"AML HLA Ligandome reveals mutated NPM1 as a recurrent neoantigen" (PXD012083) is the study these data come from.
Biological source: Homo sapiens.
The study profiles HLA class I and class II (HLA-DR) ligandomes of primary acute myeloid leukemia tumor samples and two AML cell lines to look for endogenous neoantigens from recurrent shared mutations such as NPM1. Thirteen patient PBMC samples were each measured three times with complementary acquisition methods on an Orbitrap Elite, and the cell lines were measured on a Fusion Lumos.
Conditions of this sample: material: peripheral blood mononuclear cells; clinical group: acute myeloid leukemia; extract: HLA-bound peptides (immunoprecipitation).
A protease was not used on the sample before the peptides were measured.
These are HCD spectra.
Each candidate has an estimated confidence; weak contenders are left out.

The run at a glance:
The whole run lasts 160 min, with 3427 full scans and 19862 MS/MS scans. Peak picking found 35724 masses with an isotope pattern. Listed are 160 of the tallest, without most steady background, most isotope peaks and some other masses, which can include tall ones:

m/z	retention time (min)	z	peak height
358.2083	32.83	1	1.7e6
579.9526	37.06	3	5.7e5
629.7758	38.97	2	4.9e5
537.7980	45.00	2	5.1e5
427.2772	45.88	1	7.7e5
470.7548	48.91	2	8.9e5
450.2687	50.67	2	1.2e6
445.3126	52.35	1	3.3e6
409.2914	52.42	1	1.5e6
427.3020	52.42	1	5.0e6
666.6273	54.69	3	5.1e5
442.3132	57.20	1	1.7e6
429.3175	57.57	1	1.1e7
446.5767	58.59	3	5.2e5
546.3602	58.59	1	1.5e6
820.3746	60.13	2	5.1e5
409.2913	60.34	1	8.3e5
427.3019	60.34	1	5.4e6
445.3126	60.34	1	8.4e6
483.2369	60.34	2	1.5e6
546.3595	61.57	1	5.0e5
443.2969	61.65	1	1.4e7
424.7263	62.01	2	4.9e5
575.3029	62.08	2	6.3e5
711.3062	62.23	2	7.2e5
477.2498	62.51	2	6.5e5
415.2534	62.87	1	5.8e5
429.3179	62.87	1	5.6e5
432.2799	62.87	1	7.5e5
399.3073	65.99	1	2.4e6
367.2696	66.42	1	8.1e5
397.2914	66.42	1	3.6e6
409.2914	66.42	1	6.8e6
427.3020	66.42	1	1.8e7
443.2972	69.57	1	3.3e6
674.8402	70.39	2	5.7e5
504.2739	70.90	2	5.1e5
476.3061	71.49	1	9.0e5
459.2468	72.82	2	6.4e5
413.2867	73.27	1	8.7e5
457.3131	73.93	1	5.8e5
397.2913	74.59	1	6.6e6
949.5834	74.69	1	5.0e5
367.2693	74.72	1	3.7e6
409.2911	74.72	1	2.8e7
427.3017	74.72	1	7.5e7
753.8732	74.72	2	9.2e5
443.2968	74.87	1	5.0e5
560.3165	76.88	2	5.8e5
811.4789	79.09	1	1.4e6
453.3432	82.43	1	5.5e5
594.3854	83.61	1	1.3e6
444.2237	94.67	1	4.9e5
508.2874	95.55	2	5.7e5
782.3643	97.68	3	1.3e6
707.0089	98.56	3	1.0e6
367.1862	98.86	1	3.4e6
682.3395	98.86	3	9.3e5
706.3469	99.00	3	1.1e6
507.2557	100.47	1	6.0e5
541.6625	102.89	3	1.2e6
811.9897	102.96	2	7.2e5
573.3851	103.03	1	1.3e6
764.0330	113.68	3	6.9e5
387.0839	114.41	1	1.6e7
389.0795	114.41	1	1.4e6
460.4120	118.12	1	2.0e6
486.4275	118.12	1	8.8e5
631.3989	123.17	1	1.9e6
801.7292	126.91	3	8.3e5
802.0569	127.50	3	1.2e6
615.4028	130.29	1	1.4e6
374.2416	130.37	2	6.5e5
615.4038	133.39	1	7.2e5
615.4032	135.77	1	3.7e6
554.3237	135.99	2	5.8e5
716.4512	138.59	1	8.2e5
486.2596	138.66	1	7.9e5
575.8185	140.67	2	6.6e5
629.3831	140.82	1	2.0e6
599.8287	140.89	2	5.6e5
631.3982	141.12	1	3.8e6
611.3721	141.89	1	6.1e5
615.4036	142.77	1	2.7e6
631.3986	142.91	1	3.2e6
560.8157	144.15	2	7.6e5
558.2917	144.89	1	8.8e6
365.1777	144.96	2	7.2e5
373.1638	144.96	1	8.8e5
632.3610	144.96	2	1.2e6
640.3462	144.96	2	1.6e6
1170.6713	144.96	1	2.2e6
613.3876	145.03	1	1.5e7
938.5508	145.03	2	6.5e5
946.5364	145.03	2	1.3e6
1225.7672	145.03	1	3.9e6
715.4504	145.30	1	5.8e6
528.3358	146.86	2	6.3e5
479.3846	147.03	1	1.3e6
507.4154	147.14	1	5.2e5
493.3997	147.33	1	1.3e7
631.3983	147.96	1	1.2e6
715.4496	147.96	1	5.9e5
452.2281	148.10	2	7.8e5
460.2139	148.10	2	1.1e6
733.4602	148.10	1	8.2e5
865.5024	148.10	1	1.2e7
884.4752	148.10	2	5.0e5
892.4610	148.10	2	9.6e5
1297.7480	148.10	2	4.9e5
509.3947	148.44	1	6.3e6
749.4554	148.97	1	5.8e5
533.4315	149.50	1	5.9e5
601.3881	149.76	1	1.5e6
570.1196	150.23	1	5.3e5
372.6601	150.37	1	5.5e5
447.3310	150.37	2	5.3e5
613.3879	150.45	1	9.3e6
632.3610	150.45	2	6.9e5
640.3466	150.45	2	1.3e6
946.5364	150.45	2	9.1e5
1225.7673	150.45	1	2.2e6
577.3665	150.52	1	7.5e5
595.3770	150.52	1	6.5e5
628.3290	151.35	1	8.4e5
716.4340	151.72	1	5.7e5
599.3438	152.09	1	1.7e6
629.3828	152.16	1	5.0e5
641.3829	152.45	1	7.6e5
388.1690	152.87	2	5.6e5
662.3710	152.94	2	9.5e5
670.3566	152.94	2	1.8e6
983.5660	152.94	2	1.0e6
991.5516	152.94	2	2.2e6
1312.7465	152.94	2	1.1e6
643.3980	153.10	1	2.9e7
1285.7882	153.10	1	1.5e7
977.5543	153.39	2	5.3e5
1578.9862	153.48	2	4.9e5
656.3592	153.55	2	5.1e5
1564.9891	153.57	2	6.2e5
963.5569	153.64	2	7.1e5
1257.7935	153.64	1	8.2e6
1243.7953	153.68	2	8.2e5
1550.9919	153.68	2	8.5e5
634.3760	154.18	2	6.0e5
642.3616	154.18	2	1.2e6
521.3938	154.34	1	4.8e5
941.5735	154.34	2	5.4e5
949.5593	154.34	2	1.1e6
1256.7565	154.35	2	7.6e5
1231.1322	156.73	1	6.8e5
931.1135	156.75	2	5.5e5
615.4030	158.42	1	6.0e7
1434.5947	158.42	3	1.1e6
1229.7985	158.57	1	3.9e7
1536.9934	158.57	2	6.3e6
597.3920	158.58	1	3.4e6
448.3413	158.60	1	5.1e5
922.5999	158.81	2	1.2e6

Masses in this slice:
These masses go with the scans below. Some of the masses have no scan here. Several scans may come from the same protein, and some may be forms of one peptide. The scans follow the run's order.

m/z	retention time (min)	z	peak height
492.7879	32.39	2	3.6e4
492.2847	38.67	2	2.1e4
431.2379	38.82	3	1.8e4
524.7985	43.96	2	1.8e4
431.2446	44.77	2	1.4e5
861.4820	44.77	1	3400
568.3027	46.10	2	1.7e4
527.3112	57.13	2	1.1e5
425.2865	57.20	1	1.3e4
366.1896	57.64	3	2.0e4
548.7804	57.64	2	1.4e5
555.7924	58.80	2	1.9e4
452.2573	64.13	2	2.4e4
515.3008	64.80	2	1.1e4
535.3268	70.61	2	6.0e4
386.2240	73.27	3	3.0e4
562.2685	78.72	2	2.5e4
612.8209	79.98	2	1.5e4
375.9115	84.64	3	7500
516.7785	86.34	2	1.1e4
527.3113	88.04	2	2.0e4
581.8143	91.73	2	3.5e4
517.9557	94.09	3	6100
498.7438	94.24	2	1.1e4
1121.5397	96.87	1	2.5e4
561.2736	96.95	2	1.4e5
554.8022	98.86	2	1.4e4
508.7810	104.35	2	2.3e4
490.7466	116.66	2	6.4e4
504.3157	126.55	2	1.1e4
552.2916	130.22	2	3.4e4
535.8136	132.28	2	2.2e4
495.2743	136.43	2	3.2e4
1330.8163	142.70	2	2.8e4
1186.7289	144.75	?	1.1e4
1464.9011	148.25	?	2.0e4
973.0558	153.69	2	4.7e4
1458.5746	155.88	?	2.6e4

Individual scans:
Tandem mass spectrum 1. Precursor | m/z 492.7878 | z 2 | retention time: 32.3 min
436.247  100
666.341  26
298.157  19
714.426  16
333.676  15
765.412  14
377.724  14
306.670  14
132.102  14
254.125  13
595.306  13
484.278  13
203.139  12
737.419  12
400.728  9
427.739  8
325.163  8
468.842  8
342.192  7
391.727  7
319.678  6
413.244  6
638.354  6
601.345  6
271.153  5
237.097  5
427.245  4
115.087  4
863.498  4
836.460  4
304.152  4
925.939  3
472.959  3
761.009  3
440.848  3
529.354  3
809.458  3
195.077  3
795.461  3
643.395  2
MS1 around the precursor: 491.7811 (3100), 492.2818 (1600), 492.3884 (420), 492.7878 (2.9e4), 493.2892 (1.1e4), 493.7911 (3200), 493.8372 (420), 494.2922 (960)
Plausible peptides: {"NRANRAVAI": "confident, 99%"}
Protein: DNA topoisomerase 1 (TOP1, P11387)
Ion assignments:
| m/z | ion |
|---|---|
| 132.102 | y1 |
| 203.139 | y2 |
| 529.354 | y5 |
| 643.395 | y6 |
| 714.426 | y7 |
| 271.153 | b2 |
| 342.192 | b3 |
| 306.670 | b5++ |
| 391.727 | b7++ |
| 427.245 | b8++ |
| 254.125 | b2-NH3 |
| 325.163 | b3-NH3 |
| 595.306 | b5-NH3 |
| 298.157 | b5-NH3++ |
| 666.341 | b6-NH3 |
| 333.676 | b6-NH3++ |
| 765.412 | b7-NH3 |
| 836.460 | b8-NH3 |
| 484.278 | prec-NH3++ |

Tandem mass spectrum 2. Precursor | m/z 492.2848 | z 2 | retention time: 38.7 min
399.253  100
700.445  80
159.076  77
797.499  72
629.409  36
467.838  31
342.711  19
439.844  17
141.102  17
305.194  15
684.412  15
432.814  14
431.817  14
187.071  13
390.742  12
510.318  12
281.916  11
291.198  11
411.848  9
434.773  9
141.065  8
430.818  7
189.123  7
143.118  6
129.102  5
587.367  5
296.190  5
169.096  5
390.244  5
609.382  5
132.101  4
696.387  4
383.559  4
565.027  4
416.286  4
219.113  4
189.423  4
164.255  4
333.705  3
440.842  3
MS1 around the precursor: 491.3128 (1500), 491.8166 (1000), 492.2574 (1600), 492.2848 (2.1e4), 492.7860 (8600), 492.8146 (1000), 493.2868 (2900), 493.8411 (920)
Plausible peptides: {"DAPAGRKVGL": "confident, 99%"}
Protein: Large ribosomal subunit protein uL2 (RPL8, P62917)
Ion assignments:
| m/z | ion |
|---|---|
| 132.101 | y1 |
| 189.123 | y2 |
| 416.286 | y4 |
| 629.409 | y6 |
| 700.445 | y7 |
| 797.499 | y8 |
| 399.253 | y8++ |
| 434.773 | y9++ |
| 187.071 | b2 |
| 390.742 | y8-NH3++ |
| 159.076 | a2 |
| 141.102 | int AP-CO |
| 169.096 | int AP |
| 609.382 | int PAGRKV |

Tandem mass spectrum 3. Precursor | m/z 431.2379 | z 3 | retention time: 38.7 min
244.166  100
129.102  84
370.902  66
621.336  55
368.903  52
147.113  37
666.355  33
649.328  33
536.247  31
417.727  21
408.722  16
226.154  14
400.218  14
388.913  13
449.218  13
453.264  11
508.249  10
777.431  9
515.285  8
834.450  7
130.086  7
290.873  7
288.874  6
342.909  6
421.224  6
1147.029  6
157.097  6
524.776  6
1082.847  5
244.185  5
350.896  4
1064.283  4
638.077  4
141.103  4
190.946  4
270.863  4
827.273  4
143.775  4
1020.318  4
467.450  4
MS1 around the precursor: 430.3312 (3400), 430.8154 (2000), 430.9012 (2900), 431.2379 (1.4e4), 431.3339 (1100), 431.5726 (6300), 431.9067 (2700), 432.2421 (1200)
Plausible peptides: {"RYESLKGVDPK": "confident, 99%"}
Protein: Large ribosomal subunit protein eL29 (RPL29, P47914)
Ion assignments:
| m/z | ion |
|---|---|
| 147.113 | y1 |
| 244.166 | y2 |
| 515.285 | y5 |
| 449.218 | b3 |
| 536.247 | b4 |
| 649.328 | b5 |
| 777.431 | b6 |
| 834.450 | b7 |
| 417.727 | b7++ |
| 524.776 | b9++ |
| 129.102 | y1-H2O |
| 130.086 | y1-NH3 |
| 226.154 | y2-H2O |
| 408.722 | b7-H2O++ |
| 421.224 | a3 |
| 508.249 | a4 |
| 621.336 | a5 |
| 157.097 | int GV |
| 400.218 | int KGVD |

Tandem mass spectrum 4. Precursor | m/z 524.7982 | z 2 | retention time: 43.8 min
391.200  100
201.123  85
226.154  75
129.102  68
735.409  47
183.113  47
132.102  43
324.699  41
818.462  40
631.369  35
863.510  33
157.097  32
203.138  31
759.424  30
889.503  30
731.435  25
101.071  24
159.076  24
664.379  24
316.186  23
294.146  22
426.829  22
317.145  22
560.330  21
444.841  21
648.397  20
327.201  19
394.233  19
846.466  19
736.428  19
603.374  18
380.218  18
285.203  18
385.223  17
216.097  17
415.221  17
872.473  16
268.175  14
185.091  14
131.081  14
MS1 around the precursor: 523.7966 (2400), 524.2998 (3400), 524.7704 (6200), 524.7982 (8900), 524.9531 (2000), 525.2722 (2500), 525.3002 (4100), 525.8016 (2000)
Plausible peptides: {"KRFQAQSAL": "confident, 99%"}
Protein: Zinc finger and BTB domain-containing protein 16 (ZBTB16, Q05516)
Ion assignments:
| m/z | ion |
|---|---|
| 132.102 | y1 |
| 203.138 | y2 |
| 285.203 | b2 |
| 560.330 | b4 |
| 631.369 | b5 |
| 316.186 | b5++ |
| 759.424 | b6 |
| 380.218 | b6++ |
| 846.466 | b7 |
| 268.175 | b2-NH3 |
| 415.221 | b7-NH3++ |
| 603.374 | a5 |
| 731.435 | a6 |
| 818.462 | a7 |
| 101.071 | Q immonium |

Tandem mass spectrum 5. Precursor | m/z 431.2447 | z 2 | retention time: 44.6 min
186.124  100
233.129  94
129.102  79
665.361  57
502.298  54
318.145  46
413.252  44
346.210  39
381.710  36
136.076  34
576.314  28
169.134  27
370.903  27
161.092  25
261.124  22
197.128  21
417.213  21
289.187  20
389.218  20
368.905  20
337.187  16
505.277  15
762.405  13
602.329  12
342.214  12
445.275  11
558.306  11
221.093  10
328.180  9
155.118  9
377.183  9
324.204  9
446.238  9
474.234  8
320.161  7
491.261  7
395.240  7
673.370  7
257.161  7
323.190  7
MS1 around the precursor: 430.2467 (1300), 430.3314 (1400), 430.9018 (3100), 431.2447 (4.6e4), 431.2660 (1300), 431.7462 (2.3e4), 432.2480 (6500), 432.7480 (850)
Plausible peptides: {"VPYGVGKAA": "confident, 99%"}
Protein: Dehydrogenase/reductase SDR family member 1 (DHRS1, Q96LJ7)
Ion assignments:
| m/z | ion |
|---|---|
| 161.092 | y2 |
| 289.187 | y3 |
| 346.210 | y4 |
| 445.275 | y5 |
| 502.298 | y6 |
| 665.361 | y7 |
| 381.710 | y8++ |
| 197.128 | b2 |
| 417.213 | b4 |
| 169.134 | a2 |
| 389.218 | a4 |
| 257.161 | int GKA |
| 318.145 | int PYG |
| 320.161 | int YGV |
| 342.214 | int GVGK |
| 377.183 | int YGVG |
| 474.234 | int PYGVG |
| 602.329 | int PYGVGK |
| 136.076 | Y immonium |

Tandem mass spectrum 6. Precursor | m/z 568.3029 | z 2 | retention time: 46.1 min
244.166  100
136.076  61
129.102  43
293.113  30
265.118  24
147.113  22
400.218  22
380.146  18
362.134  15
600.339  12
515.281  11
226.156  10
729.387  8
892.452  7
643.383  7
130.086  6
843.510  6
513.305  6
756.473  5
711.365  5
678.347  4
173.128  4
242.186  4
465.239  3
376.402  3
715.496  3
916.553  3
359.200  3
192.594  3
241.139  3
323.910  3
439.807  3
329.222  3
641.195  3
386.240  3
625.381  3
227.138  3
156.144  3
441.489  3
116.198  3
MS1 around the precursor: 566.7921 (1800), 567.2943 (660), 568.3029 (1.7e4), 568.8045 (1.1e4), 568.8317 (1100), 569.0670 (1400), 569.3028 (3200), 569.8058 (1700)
Against scan 3, the neutral mass is about 156.10 Da lighter. The peaks in common include scan 3's y1, y2 and y5. Shifted by that mass: that scan's b3 to 293.113 (b2 here), b4 to 380.146 (b3 here), b7 to 678.347 (b6 here).
Plausible peptides: {"YESLKGVDPK": "confident, 99%"}
Protein: Large ribosomal subunit protein eL29 (RPL29, P47914)
Ion assignments:
| m/z | ion |
|---|---|
| 147.113 | y1 |
| 244.166 | y2 |
| 515.281 | y5 |
| 643.383 | y6 |
| 756.473 | y7 |
| 843.510 | y8 |
| 293.113 | b2 |
| 380.146 | b3 |
| 678.347 | b6 |
| 892.452 | b8 |
| 129.102 | y1-H2O |
| 130.086 | y1-NH3 |
| 226.156 | y2-H2O |
| 227.138 | y2-NH3 |
| 362.134 | b3-H2O |
| 265.118 | a2 |
| 242.186 | int LK |
| 386.240 | int SLKG |
| 400.218 | int KGVD |
| 136.076 | Y immonium |

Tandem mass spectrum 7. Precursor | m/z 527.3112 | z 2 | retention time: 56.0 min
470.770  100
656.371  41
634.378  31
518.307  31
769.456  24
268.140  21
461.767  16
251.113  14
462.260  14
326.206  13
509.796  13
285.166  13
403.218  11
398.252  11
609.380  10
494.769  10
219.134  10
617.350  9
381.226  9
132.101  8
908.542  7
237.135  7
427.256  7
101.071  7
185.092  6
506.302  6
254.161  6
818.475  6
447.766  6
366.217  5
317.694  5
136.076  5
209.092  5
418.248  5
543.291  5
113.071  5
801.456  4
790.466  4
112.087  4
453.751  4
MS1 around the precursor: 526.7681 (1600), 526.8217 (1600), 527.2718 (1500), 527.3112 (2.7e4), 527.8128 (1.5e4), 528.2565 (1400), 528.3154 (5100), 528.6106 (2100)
Plausible peptides: {"QRLPRPSSL": "confident, 99%"}
Protein: Fermitin family homolog 3 (FERMT3, Q86UX7)
Ion assignments:
| m/z | ion |
|---|---|
| 132.101 | y1 |
| 219.134 | y2 |
| 403.218 | y4 |
| 656.371 | y6 |
| 769.456 | y7 |
| 285.166 | b2 |
| 398.252 | b3 |
| 326.206 | b5++ |
| 418.248 | b7++ |
| 461.767 | b8++ |
| 268.140 | b2-NH3 |
| 381.226 | b3-NH3 |
| 634.378 | b5-NH3 |
| 317.694 | b5-NH3++ |
| 366.217 | b6-NH3++ |
| 101.071 | a1 |
| 518.307 | prec-H2O++ |
| 185.092 | int PS |
| 254.161 | int PR |
| 112.087 | R-NH3 immonium |

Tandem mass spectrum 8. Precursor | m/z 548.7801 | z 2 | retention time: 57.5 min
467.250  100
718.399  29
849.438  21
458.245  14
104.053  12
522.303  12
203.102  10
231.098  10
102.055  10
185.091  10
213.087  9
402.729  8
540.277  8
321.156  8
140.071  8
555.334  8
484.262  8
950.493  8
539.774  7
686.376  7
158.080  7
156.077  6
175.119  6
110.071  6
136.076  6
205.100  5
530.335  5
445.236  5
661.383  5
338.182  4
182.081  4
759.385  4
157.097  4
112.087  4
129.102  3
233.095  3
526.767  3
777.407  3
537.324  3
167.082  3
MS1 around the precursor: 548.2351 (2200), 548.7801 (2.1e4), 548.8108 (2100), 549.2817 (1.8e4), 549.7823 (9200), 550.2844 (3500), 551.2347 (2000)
Plausible peptides: {"ETMGRALRY": "probable, 95%"}
Protein: ETS-related transcription factor Elf-1 (ELF1, P32519) (or a close relative)
Ion assignments:
| m/z | ion |
|---|---|
| 182.081 | y1 |
| 338.182 | y2 |
| 522.303 | y4 |
| 484.262 | y8++ |
| 231.098 | b2 |
| 759.385 | b7 |
| 458.245 | b8++ |
| 321.156 | y2-NH3 |
| 661.383 | y5-NH3 |
| 718.399 | y6-NH3 |
| 849.438 | y7-NH3 |
| 950.493 | y8-NH3 |
| 213.087 | b2-H2O |
| 102.055 | a1 |
| 203.102 | a2 |
| 539.774 | prec-H2O++ |
| 205.100 | int TM-CO |
| 233.095 | int TM |
| 104.053 | M immonium |
| 112.087 | R-NH3 immonium |
| 136.076 | Y immonium |
| 540.277 | prec-H2O++ 13C |

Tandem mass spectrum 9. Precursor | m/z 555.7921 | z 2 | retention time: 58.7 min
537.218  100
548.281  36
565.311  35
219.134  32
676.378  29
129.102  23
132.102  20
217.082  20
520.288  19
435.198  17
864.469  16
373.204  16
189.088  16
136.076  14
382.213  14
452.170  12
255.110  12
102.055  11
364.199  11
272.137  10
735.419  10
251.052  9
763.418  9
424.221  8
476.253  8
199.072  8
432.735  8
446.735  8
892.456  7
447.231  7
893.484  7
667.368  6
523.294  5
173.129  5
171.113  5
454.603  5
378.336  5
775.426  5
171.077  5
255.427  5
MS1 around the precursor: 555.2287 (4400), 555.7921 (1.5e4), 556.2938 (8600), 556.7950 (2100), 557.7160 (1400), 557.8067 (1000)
Plausible peptides: {"DRYLKSESL": "confident, 99%"}
Protein: Protein fantom (RPGRIP1L, Q68CZ1)
Ion assignments:
| m/z | ion |
|---|---|
| 132.102 | y1 |
| 219.134 | y2 |
| 272.137 | b2 |
| 435.198 | b3 |
| 548.281 | b4 |
| 676.378 | b5 |
| 763.418 | b6 |
| 382.213 | b6++ |
| 892.456 | b7 |
| 446.735 | b7++ |
| 255.110 | b2-NH3 |
| 373.204 | b6-H2O++ |
| 520.288 | a4 |
| 735.419 | a6 |
| 102.055 | E immonium |
| 136.076 | Y immonium |

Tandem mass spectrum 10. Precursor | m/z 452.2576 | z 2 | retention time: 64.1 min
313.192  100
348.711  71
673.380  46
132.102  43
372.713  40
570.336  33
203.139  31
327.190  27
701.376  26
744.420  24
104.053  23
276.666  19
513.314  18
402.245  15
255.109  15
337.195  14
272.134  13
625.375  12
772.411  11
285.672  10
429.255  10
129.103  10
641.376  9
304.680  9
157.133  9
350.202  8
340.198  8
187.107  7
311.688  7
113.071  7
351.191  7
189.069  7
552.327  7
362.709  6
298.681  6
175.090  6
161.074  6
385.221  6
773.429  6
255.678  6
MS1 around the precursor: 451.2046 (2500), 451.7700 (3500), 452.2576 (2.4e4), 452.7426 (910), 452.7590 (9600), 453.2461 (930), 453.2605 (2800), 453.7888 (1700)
Plausible peptides: {"DRLKGMAL": "confident, 99%"}
Protein: Msx2-interacting protein (SPEN, Q96T58)
Ion assignments:
| m/z | ion |
|---|---|
| 132.102 | y1 |
| 203.139 | y2 |
| 272.134 | b2 |
| 385.221 | b3 |
| 513.314 | b4 |
| 570.336 | b5 |
| 285.672 | b5++ |
| 701.376 | b6 |
| 351.191 | b6++ |
| 772.411 | b7 |
| 255.109 | b2-NH3 |
| 552.327 | b5-H2O |
| 276.666 | b5-H2O++ |
| 673.380 | a6 |
| 744.420 | a7 |
| 104.053 | M immonium |

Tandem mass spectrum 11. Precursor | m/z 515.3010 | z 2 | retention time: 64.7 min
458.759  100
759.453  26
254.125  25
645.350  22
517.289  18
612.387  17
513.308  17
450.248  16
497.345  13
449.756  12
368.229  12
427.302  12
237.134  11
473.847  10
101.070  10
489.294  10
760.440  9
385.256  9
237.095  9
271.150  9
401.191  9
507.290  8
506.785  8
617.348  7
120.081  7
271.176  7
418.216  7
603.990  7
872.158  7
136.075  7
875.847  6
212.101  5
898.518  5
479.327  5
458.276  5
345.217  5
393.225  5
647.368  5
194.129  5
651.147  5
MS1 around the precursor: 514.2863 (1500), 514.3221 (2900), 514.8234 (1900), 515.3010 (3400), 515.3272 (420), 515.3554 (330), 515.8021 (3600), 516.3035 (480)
Plausible peptides: {"NRFVQPRL": "confident, 99%"}
Protein: Coiled-coil domain-containing protein 82 (CCDC82, Q8N4S0)
Ion assignments:
| m/z | ion |
|---|---|
| 385.256 | y3 |
| 513.308 | y4 |
| 612.387 | y5 |
| 759.453 | y6 |
| 458.276 | y7++ |
| 271.150 | b2 |
| 418.216 | b3 |
| 517.289 | b4 |
| 645.350 | b5 |
| 898.518 | b7 |
| 449.756 | b7++ |
| 271.176 | y2-NH3 |
| 368.229 | y3-NH3 |
| 254.125 | b2-NH3 |
| 401.191 | b3-NH3 |
| 489.294 | a4 |
| 617.348 | a5 |
| 506.785 | prec-NH3++ |
| 101.070 | Q immonium |
| 120.081 | F immonium |
| 507.290 | prec-NH3++ 13C |

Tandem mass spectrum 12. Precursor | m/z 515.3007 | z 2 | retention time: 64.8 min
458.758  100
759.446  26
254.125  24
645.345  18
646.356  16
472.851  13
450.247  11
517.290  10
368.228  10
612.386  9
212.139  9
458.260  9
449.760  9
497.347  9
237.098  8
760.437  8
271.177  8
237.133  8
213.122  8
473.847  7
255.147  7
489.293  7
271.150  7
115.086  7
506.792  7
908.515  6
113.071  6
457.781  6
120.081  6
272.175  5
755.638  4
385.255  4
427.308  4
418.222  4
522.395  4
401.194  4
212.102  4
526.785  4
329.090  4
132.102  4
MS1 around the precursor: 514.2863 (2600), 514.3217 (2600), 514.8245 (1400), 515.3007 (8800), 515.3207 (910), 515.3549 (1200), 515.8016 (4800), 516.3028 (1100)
The same precursor as scan 11 and at about the same time. The peaks in common include scan 11's b2, b3, b4, b5, b7++, y3, y5 and y6.
Plausible peptides: {"NRFVQPRL": "confident, 99%"}
Protein: Coiled-coil domain-containing protein 82 (CCDC82, Q8N4S0)
Ion assignments:
| m/z | ion |
|---|---|
| 132.102 | y1 |
| 385.255 | y3 |
| 612.386 | y5 |
| 759.446 | y6 |
| 271.150 | b2 |
| 418.222 | b3 |
| 517.290 | b4 |
| 645.345 | b5 |
| 449.760 | b7++ |
| 271.177 | y2-NH3 |
| 368.228 | y3-NH3 |
| 254.125 | b2-NH3 |
| 401.194 | b3-NH3 |
| 489.293 | a4 |
| 506.792 | prec-NH3++ |
| 120.081 | F immonium |

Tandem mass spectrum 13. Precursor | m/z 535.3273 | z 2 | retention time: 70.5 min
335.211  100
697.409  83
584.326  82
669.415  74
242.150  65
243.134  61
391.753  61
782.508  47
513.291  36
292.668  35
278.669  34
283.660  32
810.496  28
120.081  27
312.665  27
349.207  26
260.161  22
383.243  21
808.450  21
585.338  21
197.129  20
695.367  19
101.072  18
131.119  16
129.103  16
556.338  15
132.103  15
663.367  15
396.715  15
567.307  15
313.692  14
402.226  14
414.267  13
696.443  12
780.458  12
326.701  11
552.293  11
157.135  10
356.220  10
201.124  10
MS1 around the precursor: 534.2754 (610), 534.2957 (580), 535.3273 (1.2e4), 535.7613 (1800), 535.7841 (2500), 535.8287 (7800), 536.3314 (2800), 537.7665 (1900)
Plausible peptides: {"NRNKAILQL": "confident, 99%"}
Protein: Zinc finger protein 638 (ZNF638, Q14966)
Ion assignments:
| m/z | ion |
|---|---|
| 132.103 | y1 |
| 260.161 | y2 |
| 513.291 | b4 |
| 584.326 | b5 |
| 292.668 | b5++ |
| 697.409 | b6 |
| 349.207 | b6++ |
| 810.496 | b7 |
| 242.150 | y2-H2O |
| 243.134 | y2-NH3 |
| 356.220 | y3-NH3 |
| 567.307 | b5-NH3 |
| 283.660 | b5-H2O++ |
| 669.415 | a6 |
| 101.072 | Q immonium |

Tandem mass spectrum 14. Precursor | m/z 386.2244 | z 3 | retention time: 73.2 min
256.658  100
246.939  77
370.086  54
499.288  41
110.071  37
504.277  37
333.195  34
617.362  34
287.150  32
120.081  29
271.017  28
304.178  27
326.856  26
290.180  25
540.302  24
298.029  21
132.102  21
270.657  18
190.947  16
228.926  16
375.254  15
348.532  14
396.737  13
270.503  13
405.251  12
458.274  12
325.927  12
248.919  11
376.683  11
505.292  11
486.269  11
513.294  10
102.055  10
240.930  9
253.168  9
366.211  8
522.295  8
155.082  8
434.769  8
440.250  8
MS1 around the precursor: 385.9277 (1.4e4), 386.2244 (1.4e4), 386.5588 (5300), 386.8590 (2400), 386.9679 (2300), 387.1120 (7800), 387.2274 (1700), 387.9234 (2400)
Plausible peptides: {"FRVHIRSEL": "confident, 99%"}
Protein: Protein diaphanous homolog 1 (DIAPH1, O60610)
Ion assignments:
| m/z | ion |
|---|---|
| 132.102 | y1 |
| 504.277 | y4 |
| 617.362 | y5 |
| 505.292 | y8++ |
| 304.178 | b2 |
| 540.302 | b4 |
| 270.657 | b4++ |
| 405.251 | b6++ |
| 513.294 | b8++ |
| 486.269 | y4-H2O |
| 287.150 | b2-NH3 |
| 522.295 | b4-H2O |
| 396.737 | b6-NH3++ |
| 440.250 | b7-NH3++ |
| 375.254 | a3 |
| 102.055 | E immonium |
| 110.071 | H immonium |
| 120.081 | F immonium |

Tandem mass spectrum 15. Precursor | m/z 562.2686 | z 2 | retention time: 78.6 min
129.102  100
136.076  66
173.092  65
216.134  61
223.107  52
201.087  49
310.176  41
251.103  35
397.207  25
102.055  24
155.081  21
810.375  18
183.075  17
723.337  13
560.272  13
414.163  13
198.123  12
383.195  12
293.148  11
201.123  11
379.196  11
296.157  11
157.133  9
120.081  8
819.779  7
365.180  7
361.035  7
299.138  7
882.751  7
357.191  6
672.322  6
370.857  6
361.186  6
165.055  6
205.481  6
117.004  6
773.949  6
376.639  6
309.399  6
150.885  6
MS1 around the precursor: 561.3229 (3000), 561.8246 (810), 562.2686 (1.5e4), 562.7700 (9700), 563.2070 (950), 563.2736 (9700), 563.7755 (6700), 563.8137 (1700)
Plausible peptides: {"EAISYYSKY": "confident, 99%"}
Protein: Trafficking protein particle complex subunit 9 (TRAPPC9, Q96Q05)
Ion assignments:
| m/z | ion |
|---|---|
| 310.176 | y2 |
| 397.207 | y3 |
| 560.272 | y4 |
| 723.337 | y5 |
| 810.375 | y6 |
| 201.087 | b2 |
| 293.148 | y2-NH3 |
| 379.196 | y3-H2O |
| 183.075 | b2-H2O |
| 296.157 | b3-H2O |
| 383.195 | b4-H2O |
| 102.055 | a1 |
| 173.092 | a2 |
| 198.123 | int SK-H2O |
| 201.123 | int IS |
| 216.134 | int SK |
| 223.107 | int SY-CO |
| 251.103 | int SY |
| 136.076 | Y immonium |

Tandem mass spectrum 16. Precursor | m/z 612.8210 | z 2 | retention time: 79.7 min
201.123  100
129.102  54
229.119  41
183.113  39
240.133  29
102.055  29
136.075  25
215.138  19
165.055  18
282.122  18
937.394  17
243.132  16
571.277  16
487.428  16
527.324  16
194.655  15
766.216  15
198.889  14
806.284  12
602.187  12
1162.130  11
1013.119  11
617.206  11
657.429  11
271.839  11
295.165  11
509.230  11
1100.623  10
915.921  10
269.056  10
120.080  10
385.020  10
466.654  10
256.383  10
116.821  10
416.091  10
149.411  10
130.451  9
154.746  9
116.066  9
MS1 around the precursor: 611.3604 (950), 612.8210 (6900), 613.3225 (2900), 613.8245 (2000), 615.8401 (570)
Plausible peptides: no reliable match

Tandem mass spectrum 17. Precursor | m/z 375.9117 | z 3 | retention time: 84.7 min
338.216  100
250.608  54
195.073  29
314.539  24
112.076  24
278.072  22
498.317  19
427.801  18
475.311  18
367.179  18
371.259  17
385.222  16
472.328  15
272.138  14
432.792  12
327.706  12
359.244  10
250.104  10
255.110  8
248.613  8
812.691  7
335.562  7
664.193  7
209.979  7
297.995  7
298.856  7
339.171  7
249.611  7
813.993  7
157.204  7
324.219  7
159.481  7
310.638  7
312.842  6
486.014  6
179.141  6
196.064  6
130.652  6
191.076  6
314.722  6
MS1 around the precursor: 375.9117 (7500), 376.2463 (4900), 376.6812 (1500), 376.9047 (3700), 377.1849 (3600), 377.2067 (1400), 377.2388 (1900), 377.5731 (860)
Plausible peptides: {"DRLLRIRAL": "confident, 99%"}
Protein: DNA replication complex GINS protein PSF1 (GINS1, Q14691)
Ion assignments:
| m/z | ion |
|---|---|
| 359.244 | y3 |
| 472.328 | y4 |
| 314.722 | y5++ |
| 371.259 | y6++ |
| 427.801 | y7++ |
| 272.138 | b2 |
| 385.222 | b3 |
| 498.317 | b4 |
| 327.706 | b5++ |
| 255.110 | b2-NH3 |

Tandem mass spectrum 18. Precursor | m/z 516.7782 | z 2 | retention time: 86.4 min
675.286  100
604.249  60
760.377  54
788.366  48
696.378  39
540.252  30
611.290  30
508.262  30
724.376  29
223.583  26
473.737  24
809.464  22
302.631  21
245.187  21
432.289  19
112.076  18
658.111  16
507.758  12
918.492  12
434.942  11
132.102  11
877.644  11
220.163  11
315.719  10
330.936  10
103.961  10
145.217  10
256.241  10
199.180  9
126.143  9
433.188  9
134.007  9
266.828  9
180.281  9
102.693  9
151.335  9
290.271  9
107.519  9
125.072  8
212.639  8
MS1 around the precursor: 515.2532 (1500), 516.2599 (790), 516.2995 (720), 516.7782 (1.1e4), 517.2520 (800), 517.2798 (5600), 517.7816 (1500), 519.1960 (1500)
Plausible peptides: {"NRM[+15.9949]ADAIIL": "confident, 98%"}
Protein: Protein transport protein Sec31A (SEC31A, O94979)
Ion assignments:
| m/z | ion |
|---|---|
| 132.102 | y1 |
| 245.187 | y2 |
| 918.492 | y8 |
| 604.249 | b5 |
| 302.631 | b5++ |
| 675.286 | b6 |
| 788.366 | b7 |
| 540.252 | b5-CH4SO |
| 611.290 | b6-CH4SO |
| 724.376 | b7-CH4SO |
| 760.377 | a7 |
| 508.262 | prec-NH3++ |

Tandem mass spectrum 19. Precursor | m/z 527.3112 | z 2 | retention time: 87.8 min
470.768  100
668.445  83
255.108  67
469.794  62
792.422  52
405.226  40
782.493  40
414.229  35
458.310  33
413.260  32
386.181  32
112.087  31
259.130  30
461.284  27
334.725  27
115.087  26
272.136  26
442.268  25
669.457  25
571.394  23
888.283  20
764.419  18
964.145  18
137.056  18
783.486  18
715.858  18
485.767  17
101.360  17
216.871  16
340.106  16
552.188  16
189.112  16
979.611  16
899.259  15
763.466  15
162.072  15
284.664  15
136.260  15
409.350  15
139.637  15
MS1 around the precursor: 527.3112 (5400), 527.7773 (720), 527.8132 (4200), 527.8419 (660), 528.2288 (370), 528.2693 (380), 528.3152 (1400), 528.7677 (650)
Plausible peptides: {"DRNPIGRIL": "confident, 99%"}
Protein: ATP-binding cassette sub-family C member 4 (ABCC4, O15439)
Ion assignments:
| m/z | ion |
|---|---|
| 458.310 | y4 |
| 571.394 | y5 |
| 668.445 | y6 |
| 334.725 | y6++ |
| 782.493 | y7 |
| 469.794 | y8++ |
| 272.136 | b2 |
| 386.181 | b3 |
| 405.226 | b7++ |
| 461.284 | y8-NH3++ |
| 255.108 | b2-NH3 |
| 792.422 | b7-NH3 |
| 112.087 | R-NH3 immonium |

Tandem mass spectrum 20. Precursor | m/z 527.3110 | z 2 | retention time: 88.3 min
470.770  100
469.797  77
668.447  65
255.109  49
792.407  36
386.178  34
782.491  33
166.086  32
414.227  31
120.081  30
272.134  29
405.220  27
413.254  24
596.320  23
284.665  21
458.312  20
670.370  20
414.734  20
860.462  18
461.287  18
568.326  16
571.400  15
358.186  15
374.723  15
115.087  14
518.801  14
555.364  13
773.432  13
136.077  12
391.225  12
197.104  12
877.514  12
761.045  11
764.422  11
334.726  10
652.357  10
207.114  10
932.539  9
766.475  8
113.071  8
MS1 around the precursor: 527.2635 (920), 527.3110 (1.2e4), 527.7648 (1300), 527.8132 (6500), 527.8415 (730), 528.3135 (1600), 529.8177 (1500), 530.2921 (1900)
The same precursor as scan 19. Recurring here: scan 19's b3, b7++, y4, y5, y6, y6++, y7 and y8++.
Plausible peptides: {"DRNPIGRIL": "confident, 99%"}
Protein: ATP-binding cassette sub-family C member 4 (ABCC4, O15439)
Ion assignments:
| m/z | ion |
|---|---|
| 458.312 | y4 |
| 571.400 | y5 |
| 668.447 | y6 |
| 334.726 | y6++ |
| 782.491 | y7 |
| 469.797 | y8++ |
| 272.134 | b2 |
| 386.178 | b3 |
| 596.320 | b5 |
| 405.220 | b7++ |
| 461.287 | y8-NH3++ |
| 255.109 | b2-NH3 |
| 792.407 | b7-NH3 |
| 358.186 | a3 |
| 518.801 | prec-NH3++ |

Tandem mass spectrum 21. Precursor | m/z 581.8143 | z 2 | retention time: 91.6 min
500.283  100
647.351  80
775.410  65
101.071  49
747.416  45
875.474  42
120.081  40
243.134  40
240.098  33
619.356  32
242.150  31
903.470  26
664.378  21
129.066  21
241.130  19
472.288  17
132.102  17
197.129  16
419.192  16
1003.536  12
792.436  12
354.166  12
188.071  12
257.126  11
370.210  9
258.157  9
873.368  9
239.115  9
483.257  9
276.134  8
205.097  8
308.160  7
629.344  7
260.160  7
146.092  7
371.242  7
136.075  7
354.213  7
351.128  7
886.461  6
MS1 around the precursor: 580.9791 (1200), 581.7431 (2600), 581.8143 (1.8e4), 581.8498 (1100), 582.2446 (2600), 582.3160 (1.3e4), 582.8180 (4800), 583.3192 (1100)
Plausible peptides: {"TRLEFQQQL": "confident, 99%"}
Protein: Bublin coiled-coil protein (BBLN, Q9BUW7)
Ion assignments:
| m/z | ion |
|---|---|
| 132.102 | y1 |
| 260.160 | y2 |
| 258.157 | b2 |
| 371.242 | b3 |
| 500.283 | b4 |
| 647.351 | b5 |
| 775.410 | b6 |
| 903.470 | b7 |
| 242.150 | y2-H2O |
| 243.134 | y2-NH3 |
| 370.210 | y3-H2O |
| 241.130 | b2-NH3 |
| 354.213 | b3-NH3 |
| 483.257 | b4-NH3 |
| 629.344 | b5-H2O |
| 472.288 | a4 |
| 619.356 | a5 |
| 747.416 | a6 |
| 875.474 | a7 |
| 257.126 | int QQ |
| 276.134 | int FQ |
| 101.071 | Q immonium |
| 120.081 | F immonium |

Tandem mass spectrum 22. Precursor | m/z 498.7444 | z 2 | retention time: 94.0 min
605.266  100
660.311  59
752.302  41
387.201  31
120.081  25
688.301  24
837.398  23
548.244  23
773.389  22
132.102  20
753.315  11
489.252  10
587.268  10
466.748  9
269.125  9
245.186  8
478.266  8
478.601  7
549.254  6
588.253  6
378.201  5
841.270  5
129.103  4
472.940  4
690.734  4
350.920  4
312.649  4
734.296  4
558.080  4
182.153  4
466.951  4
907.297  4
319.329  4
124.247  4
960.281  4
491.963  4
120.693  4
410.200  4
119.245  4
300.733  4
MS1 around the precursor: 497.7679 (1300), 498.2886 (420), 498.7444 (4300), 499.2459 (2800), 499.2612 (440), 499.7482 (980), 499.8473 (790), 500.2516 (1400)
Plausible peptides: {"ERFDGM[+15.9949]LL": "confident, 99%"}
Protein: Nuclear migration protein nudC (NUDC, Q9Y266)
Ion assignments:
| m/z | ion |
|---|---|
| 132.102 | y1 |
| 245.186 | y2 |
| 548.244 | b4 |
| 605.266 | b5 |
| 752.302 | b6 |
| 269.125 | b2-NH3 |
| 688.301 | b6-CH4SO |
| 734.296 | b6-H2O |
| 466.748 | prec-CH4SO++ |
| 120.081 | F immonium |

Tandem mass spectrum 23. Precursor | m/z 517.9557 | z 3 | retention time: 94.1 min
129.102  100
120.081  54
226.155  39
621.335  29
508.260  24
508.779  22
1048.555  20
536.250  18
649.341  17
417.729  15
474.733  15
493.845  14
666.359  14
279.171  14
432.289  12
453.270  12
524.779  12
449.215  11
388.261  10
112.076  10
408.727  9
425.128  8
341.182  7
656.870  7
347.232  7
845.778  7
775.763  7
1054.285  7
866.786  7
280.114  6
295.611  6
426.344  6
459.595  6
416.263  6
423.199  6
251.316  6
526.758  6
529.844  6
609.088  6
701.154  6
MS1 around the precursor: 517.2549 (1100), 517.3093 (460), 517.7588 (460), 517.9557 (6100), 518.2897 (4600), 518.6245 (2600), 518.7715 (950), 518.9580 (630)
Compared with scan 3, this peptide measures about 260.15 Da heavier. Recurring here: that scan's b3, b4, b5, b7++ and b9++.
Plausible peptides: {"RYESLKGVDPKFL": "probable, 95%"}
Protein: Large ribosomal subunit protein eL29 (RPL29, P47914)
Ion assignments:
| m/z | ion |
|---|---|
| 279.171 | y2 |
| 449.215 | b3 |
| 536.250 | b4 |
| 649.341 | b5 |
| 417.729 | b7++ |
| 1048.555 | b9 |
| 524.779 | b9++ |
| 408.727 | b7-H2O++ |
| 621.335 | a5 |
| 341.182 | int DPK |
| 120.081 | F immonium |

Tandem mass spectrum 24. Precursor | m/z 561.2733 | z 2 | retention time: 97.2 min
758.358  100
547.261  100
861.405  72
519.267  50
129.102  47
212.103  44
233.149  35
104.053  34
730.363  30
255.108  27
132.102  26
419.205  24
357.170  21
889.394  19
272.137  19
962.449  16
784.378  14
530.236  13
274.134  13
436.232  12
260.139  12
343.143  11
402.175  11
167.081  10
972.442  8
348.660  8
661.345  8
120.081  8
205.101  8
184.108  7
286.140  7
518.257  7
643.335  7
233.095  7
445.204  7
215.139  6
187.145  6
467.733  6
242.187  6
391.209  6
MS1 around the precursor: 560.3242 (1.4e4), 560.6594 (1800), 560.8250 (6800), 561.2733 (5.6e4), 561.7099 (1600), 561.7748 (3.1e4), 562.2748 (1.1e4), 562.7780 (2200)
Plausible peptides: {"DRFQPNMTL": "confident, 99%"}
Protein: Proteasome subunit beta type-10 (PSMB10, P40306)
Ion assignments:
| m/z | ion |
|---|---|
| 132.102 | y1 |
| 233.149 | y2 |
| 272.137 | b2 |
| 419.205 | b3 |
| 547.261 | b4 |
| 274.134 | b4++ |
| 758.358 | b6 |
| 889.394 | b7 |
| 445.204 | b7++ |
| 215.139 | y2-H2O |
| 255.108 | b2-NH3 |
| 402.175 | b3-NH3 |
| 530.236 | b4-NH3 |
| 972.442 | b8-H2O |
| 391.209 | a3 |
| 519.267 | a4 |
| 730.363 | a6 |
| 861.405 | a7 |
| 184.108 | int PN-CO |
| 205.101 | int MT-CO |
| 212.103 | int PN |
| 233.095 | int MT |
| 343.143 | int PNM |
| 104.053 | M immonium |
| 120.081 | F immonium |

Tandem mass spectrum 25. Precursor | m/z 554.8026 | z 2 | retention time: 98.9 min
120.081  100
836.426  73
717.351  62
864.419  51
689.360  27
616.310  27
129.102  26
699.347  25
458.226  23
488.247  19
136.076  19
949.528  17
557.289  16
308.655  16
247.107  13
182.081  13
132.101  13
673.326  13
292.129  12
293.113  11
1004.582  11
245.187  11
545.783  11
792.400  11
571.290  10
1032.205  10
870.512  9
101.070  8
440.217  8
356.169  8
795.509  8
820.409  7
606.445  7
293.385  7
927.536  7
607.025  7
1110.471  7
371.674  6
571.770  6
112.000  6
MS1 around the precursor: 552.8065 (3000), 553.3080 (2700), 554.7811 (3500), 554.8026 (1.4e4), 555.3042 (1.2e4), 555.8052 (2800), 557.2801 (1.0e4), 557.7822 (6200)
Plausible peptides: {"TRTEQTFIL": "confident, 99%"}
Protein: Ribosomal protein S6 kinase delta-1 (RPS6KC1, Q96S38)
Ion assignments:
| m/z | ion |
|---|---|
| 132.101 | y1 |
| 245.187 | y2 |
| 488.247 | b4 |
| 616.310 | b5 |
| 308.655 | b5++ |
| 717.351 | b6 |
| 864.419 | b7 |
| 699.347 | b6-H2O |
| 689.360 | a6 |
| 836.426 | a7 |
| 101.070 | Q immonium |
| 120.081 | F immonium |

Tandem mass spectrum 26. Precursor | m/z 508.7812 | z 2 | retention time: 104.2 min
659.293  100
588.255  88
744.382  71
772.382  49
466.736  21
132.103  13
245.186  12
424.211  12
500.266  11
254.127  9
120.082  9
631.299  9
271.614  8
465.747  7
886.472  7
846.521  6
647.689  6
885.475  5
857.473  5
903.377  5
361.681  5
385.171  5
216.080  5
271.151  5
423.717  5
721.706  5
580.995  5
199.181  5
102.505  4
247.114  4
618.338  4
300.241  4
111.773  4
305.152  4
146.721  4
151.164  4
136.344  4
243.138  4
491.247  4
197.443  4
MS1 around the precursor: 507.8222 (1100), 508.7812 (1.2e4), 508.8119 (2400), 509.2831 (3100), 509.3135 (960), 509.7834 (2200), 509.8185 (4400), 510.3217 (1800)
Relative to scan 18, the neutral mass is about 15.99 Da lighter. The peaks in common include that scan's y1 and y2. Shifted by that mass: scan 18's b5 to 588.255, b6 to 659.293, b7 to 772.382.
Plausible peptides: {"NRMADAIIL": "confident, 99%"}
Protein: Protein transport protein Sec31A (SEC31A, O94979)
Ion assignments:
| m/z | ion |
|---|---|
| 132.103 | y1 |
| 245.186 | y2 |
| 271.151 | b2 |
| 588.255 | b5 |
| 659.293 | b6 |
| 772.382 | b7 |
| 885.475 | b8 |
| 254.127 | b2-NH3 |
| 385.171 | b3-NH3 |
| 631.299 | a6 |
| 744.382 | a7 |
| 857.473 | a8 |
| 500.266 | prec-NH3++ |

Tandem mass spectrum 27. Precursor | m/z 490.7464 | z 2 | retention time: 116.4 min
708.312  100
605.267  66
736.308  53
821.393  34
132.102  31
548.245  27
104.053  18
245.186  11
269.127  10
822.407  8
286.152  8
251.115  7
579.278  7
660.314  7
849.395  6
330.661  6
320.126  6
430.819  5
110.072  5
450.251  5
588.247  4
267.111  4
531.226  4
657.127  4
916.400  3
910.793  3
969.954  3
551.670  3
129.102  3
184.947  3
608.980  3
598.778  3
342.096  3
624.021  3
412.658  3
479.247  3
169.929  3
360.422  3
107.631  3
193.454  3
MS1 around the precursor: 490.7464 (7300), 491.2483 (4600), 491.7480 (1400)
Against scan 22, the neutral mass is about 16.00 Da lighter. Shared peaks include scan 22's b4, b5, y1 and y2. Shifted by that mass: scan 22's b6 to 736.308.
Plausible peptides: {"ERFDGMLL": "confident, 99%"}
Protein: Nuclear migration protein nudC (NUDC, Q9Y266)
Ion assignments:
| m/z | ion |
|---|---|
| 132.102 | y1 |
| 245.186 | y2 |
| 286.152 | b2 |
| 548.245 | b4 |
| 605.267 | b5 |
| 736.308 | b6 |
| 849.395 | b7 |
| 269.127 | b2-NH3 |
| 531.226 | b4-NH3 |
| 588.247 | b5-NH3 |
| 708.312 | a6 |
| 821.393 | a7 |
| 320.126 | int FDG |
| 104.053 | M immonium |

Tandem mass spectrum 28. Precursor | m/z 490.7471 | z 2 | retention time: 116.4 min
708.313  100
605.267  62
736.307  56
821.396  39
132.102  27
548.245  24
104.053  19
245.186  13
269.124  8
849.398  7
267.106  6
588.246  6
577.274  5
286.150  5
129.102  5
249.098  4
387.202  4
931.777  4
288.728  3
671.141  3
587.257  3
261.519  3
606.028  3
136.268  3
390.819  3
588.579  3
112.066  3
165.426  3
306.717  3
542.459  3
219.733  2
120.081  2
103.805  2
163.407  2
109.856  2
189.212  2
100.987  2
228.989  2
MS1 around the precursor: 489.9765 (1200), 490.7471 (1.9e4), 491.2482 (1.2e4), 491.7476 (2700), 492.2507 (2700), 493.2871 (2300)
Same precursor as scan 27 and at about the same time. Recurring here: that scan's b2, b4, b5, b6, b7, y1 and y2.
Plausible peptides: {"ERFDGMLL": "confident, 99%"}
Protein: Nuclear migration protein nudC (NUDC, Q9Y266)
Ion assignments:
| m/z | ion |
|---|---|
| 132.102 | y1 |
| 245.186 | y2 |
| 286.150 | b2 |
| 548.245 | b4 |
| 605.267 | b5 |
| 736.307 | b6 |
| 849.398 | b7 |
| 269.124 | b2-NH3 |
| 587.257 | b5-H2O |
| 588.246 | b5-NH3 |
| 577.274 | a5 |
| 708.313 | a6 |
| 821.396 | a7 |
| 104.053 | M immonium |
| 120.081 | F immonium |

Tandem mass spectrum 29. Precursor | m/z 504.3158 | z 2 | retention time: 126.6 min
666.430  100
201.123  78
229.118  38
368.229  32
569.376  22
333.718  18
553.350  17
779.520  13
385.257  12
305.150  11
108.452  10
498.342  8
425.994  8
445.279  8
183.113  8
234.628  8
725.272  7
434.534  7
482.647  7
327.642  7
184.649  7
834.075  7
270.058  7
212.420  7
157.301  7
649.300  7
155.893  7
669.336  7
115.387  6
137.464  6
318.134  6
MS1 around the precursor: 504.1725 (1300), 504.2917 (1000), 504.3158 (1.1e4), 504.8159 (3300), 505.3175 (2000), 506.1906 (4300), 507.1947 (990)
Plausible peptides: {"EVIPALPRL": "confident, 99%"}
Protein: Trafficking protein particle complex subunit 9 (TRAPPC9, Q96Q05)
Ion assignments:
| m/z | ion |
|---|---|
| 385.257 | y3 |
| 498.342 | y4 |
| 569.376 | y5 |
| 666.430 | y6 |
| 333.718 | y6++ |
| 779.520 | y7 |
| 229.118 | b2 |
| 368.229 | y3-NH3 |
| 201.123 | a2 |

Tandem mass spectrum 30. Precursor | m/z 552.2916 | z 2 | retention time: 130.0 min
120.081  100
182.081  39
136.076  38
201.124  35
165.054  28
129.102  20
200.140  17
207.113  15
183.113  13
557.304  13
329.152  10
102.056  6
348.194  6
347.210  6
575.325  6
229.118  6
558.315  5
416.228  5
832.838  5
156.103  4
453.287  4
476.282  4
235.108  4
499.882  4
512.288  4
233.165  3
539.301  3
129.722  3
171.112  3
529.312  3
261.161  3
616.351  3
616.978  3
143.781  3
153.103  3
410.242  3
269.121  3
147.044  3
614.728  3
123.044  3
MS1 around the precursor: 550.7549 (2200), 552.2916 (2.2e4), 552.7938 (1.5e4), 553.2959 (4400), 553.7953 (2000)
Plausible peptides: no reliable match

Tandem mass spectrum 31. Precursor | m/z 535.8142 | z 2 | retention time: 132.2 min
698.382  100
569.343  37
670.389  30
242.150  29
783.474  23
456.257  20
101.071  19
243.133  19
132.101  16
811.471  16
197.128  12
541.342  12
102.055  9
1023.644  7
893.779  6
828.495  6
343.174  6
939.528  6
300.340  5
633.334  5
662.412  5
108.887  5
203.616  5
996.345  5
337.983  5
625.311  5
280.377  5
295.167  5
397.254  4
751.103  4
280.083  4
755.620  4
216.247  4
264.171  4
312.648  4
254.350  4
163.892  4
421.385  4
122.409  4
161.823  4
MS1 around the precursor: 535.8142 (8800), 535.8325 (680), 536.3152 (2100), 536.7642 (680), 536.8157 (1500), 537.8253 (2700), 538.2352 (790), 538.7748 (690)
Plausible peptides: {"DRALLELQL": "probable, 95%"}
Protein: Elongation factor 2 (EEF2, P13639)
Ion assignments:
| m/z | ion |
|---|---|
| 132.101 | y1 |
| 343.174 | b3 |
| 456.257 | b4 |
| 569.343 | b5 |
| 698.382 | b6 |
| 811.471 | b7 |
| 939.528 | b8 |
| 242.150 | y2-H2O |
| 243.133 | y2-NH3 |
| 670.389 | a6 |
| 783.474 | a7 |
| 101.071 | Q immonium |
| 102.055 | E immonium |

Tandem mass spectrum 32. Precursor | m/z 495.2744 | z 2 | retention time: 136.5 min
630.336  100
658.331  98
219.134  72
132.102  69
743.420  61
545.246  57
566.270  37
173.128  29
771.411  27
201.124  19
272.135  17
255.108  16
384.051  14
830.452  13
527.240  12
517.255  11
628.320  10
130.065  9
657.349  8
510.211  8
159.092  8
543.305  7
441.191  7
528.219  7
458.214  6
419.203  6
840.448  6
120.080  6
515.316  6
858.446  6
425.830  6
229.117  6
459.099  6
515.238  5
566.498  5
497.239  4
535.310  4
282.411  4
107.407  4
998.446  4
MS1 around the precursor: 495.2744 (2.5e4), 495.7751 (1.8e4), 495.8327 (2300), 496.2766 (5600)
Plausible peptides: {"DRWSLISL": "confident, 99%"}
Protein: Terminal nucleotidyltransferase 5A (TENT5A, Q96IP4) (or a close relative)
Ion assignments:
| m/z | ion |
|---|---|
| 132.102 | y1 |
| 219.134 | y2 |
| 272.135 | b2 |
| 458.214 | b3 |
| 545.246 | b4 |
| 658.331 | b5 |
| 771.411 | b6 |
| 858.446 | b7 |
| 201.124 | y2-H2O |
| 255.108 | b2-NH3 |
| 441.191 | b3-NH3 |
| 527.240 | b4-H2O |
| 528.219 | b4-NH3 |
| 517.255 | a4 |
| 630.336 | a5 |
| 743.420 | a6 |
| 830.452 | a7 |
| 543.305 | int RWSL |
| 159.092 | W immonium |

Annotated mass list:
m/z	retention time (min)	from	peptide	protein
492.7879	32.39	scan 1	NRANRAVAI	TOP1
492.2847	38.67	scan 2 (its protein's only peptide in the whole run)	DAPAGRKVGL	RPL8 (rests on one peptide)
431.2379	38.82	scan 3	RYESLKGVDPK	RPL29
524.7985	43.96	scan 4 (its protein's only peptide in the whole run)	KRFQAQSAL	ZBTB16 (rests on one peptide)
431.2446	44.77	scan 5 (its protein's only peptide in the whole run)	VPYGVGKAA	DHRS1 (rests on one peptide)
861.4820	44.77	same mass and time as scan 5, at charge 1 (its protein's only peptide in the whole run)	VPYGVGKAA	DHRS1 (rests on one peptide)
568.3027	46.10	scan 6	YESLKGVDPK	RPL29
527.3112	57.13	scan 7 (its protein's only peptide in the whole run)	QRLPRPSSL	FERMT3 (rests on one peptide)
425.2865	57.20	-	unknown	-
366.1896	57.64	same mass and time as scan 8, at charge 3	ETMGRALRY	ELF1 (or a close relative)
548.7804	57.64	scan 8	ETMGRALRY	ELF1 (or a close relative)
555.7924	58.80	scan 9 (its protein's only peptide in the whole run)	DRYLKSESL	RPGRIP1L (rests on one peptide)
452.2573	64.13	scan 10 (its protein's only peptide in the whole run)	DRLKGMAL	SPEN (rests on one peptide)
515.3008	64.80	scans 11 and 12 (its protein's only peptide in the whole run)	NRFVQPRL	CCDC82 (rests on one peptide)
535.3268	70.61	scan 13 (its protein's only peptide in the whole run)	NRNKAILQL	ZNF638 (rests on one peptide)
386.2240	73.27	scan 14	FRVHIRSEL	DIAPH1
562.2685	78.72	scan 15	EAISYYSKY	TRAPPC9
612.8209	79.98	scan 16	unknown	-
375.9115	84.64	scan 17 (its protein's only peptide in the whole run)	DRLLRIRAL	GINS1 (rests on one peptide)
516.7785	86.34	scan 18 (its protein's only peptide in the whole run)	NRM[+15.9949]ADAIIL	SEC31A (rests on one peptide)
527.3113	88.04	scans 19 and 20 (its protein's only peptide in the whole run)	DRNPIGRIL	ABCC4 (rests on one peptide)
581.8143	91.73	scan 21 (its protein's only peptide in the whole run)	TRLEFQQQL	BBLN (rests on one peptide)
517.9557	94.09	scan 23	RYESLKGVDPKFL	RPL29
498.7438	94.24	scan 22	ERFDGM[+15.9949]LL	NUDC
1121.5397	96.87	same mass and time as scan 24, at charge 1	DRFQPNMTL	PSMB10
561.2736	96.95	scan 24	DRFQPNMTL	PSMB10
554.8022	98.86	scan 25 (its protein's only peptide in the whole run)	TRTEQTFIL	RPS6KC1 (rests on one peptide)
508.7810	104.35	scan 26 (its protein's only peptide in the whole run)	NRMADAIIL	SEC31A (rests on one peptide)
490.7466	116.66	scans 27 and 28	ERFDGMLL	NUDC
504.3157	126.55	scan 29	EVIPALPRL	TRAPPC9
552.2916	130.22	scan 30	unknown	-
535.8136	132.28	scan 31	DRALLELQL	EEF2
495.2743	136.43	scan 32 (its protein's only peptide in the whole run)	DRWSLISL	TENT5A (or a close relative) (rests on one peptide)
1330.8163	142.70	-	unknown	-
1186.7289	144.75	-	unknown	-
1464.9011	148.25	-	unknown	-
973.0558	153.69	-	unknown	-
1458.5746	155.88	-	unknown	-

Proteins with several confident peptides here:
- Scans 3, 6 and 23: 3 peptides of Large ribosomal subunit protein eL29 (RPL29, P47914). These scans cover residues 28-40 of its 159 residues.
- Scans 15 and 29: 2 peptides of Trafficking protein particle complex subunit 9 (TRAPPC9, Q96Q05). These scans cover residues 329-337 and 689-697 of its 1148 residues.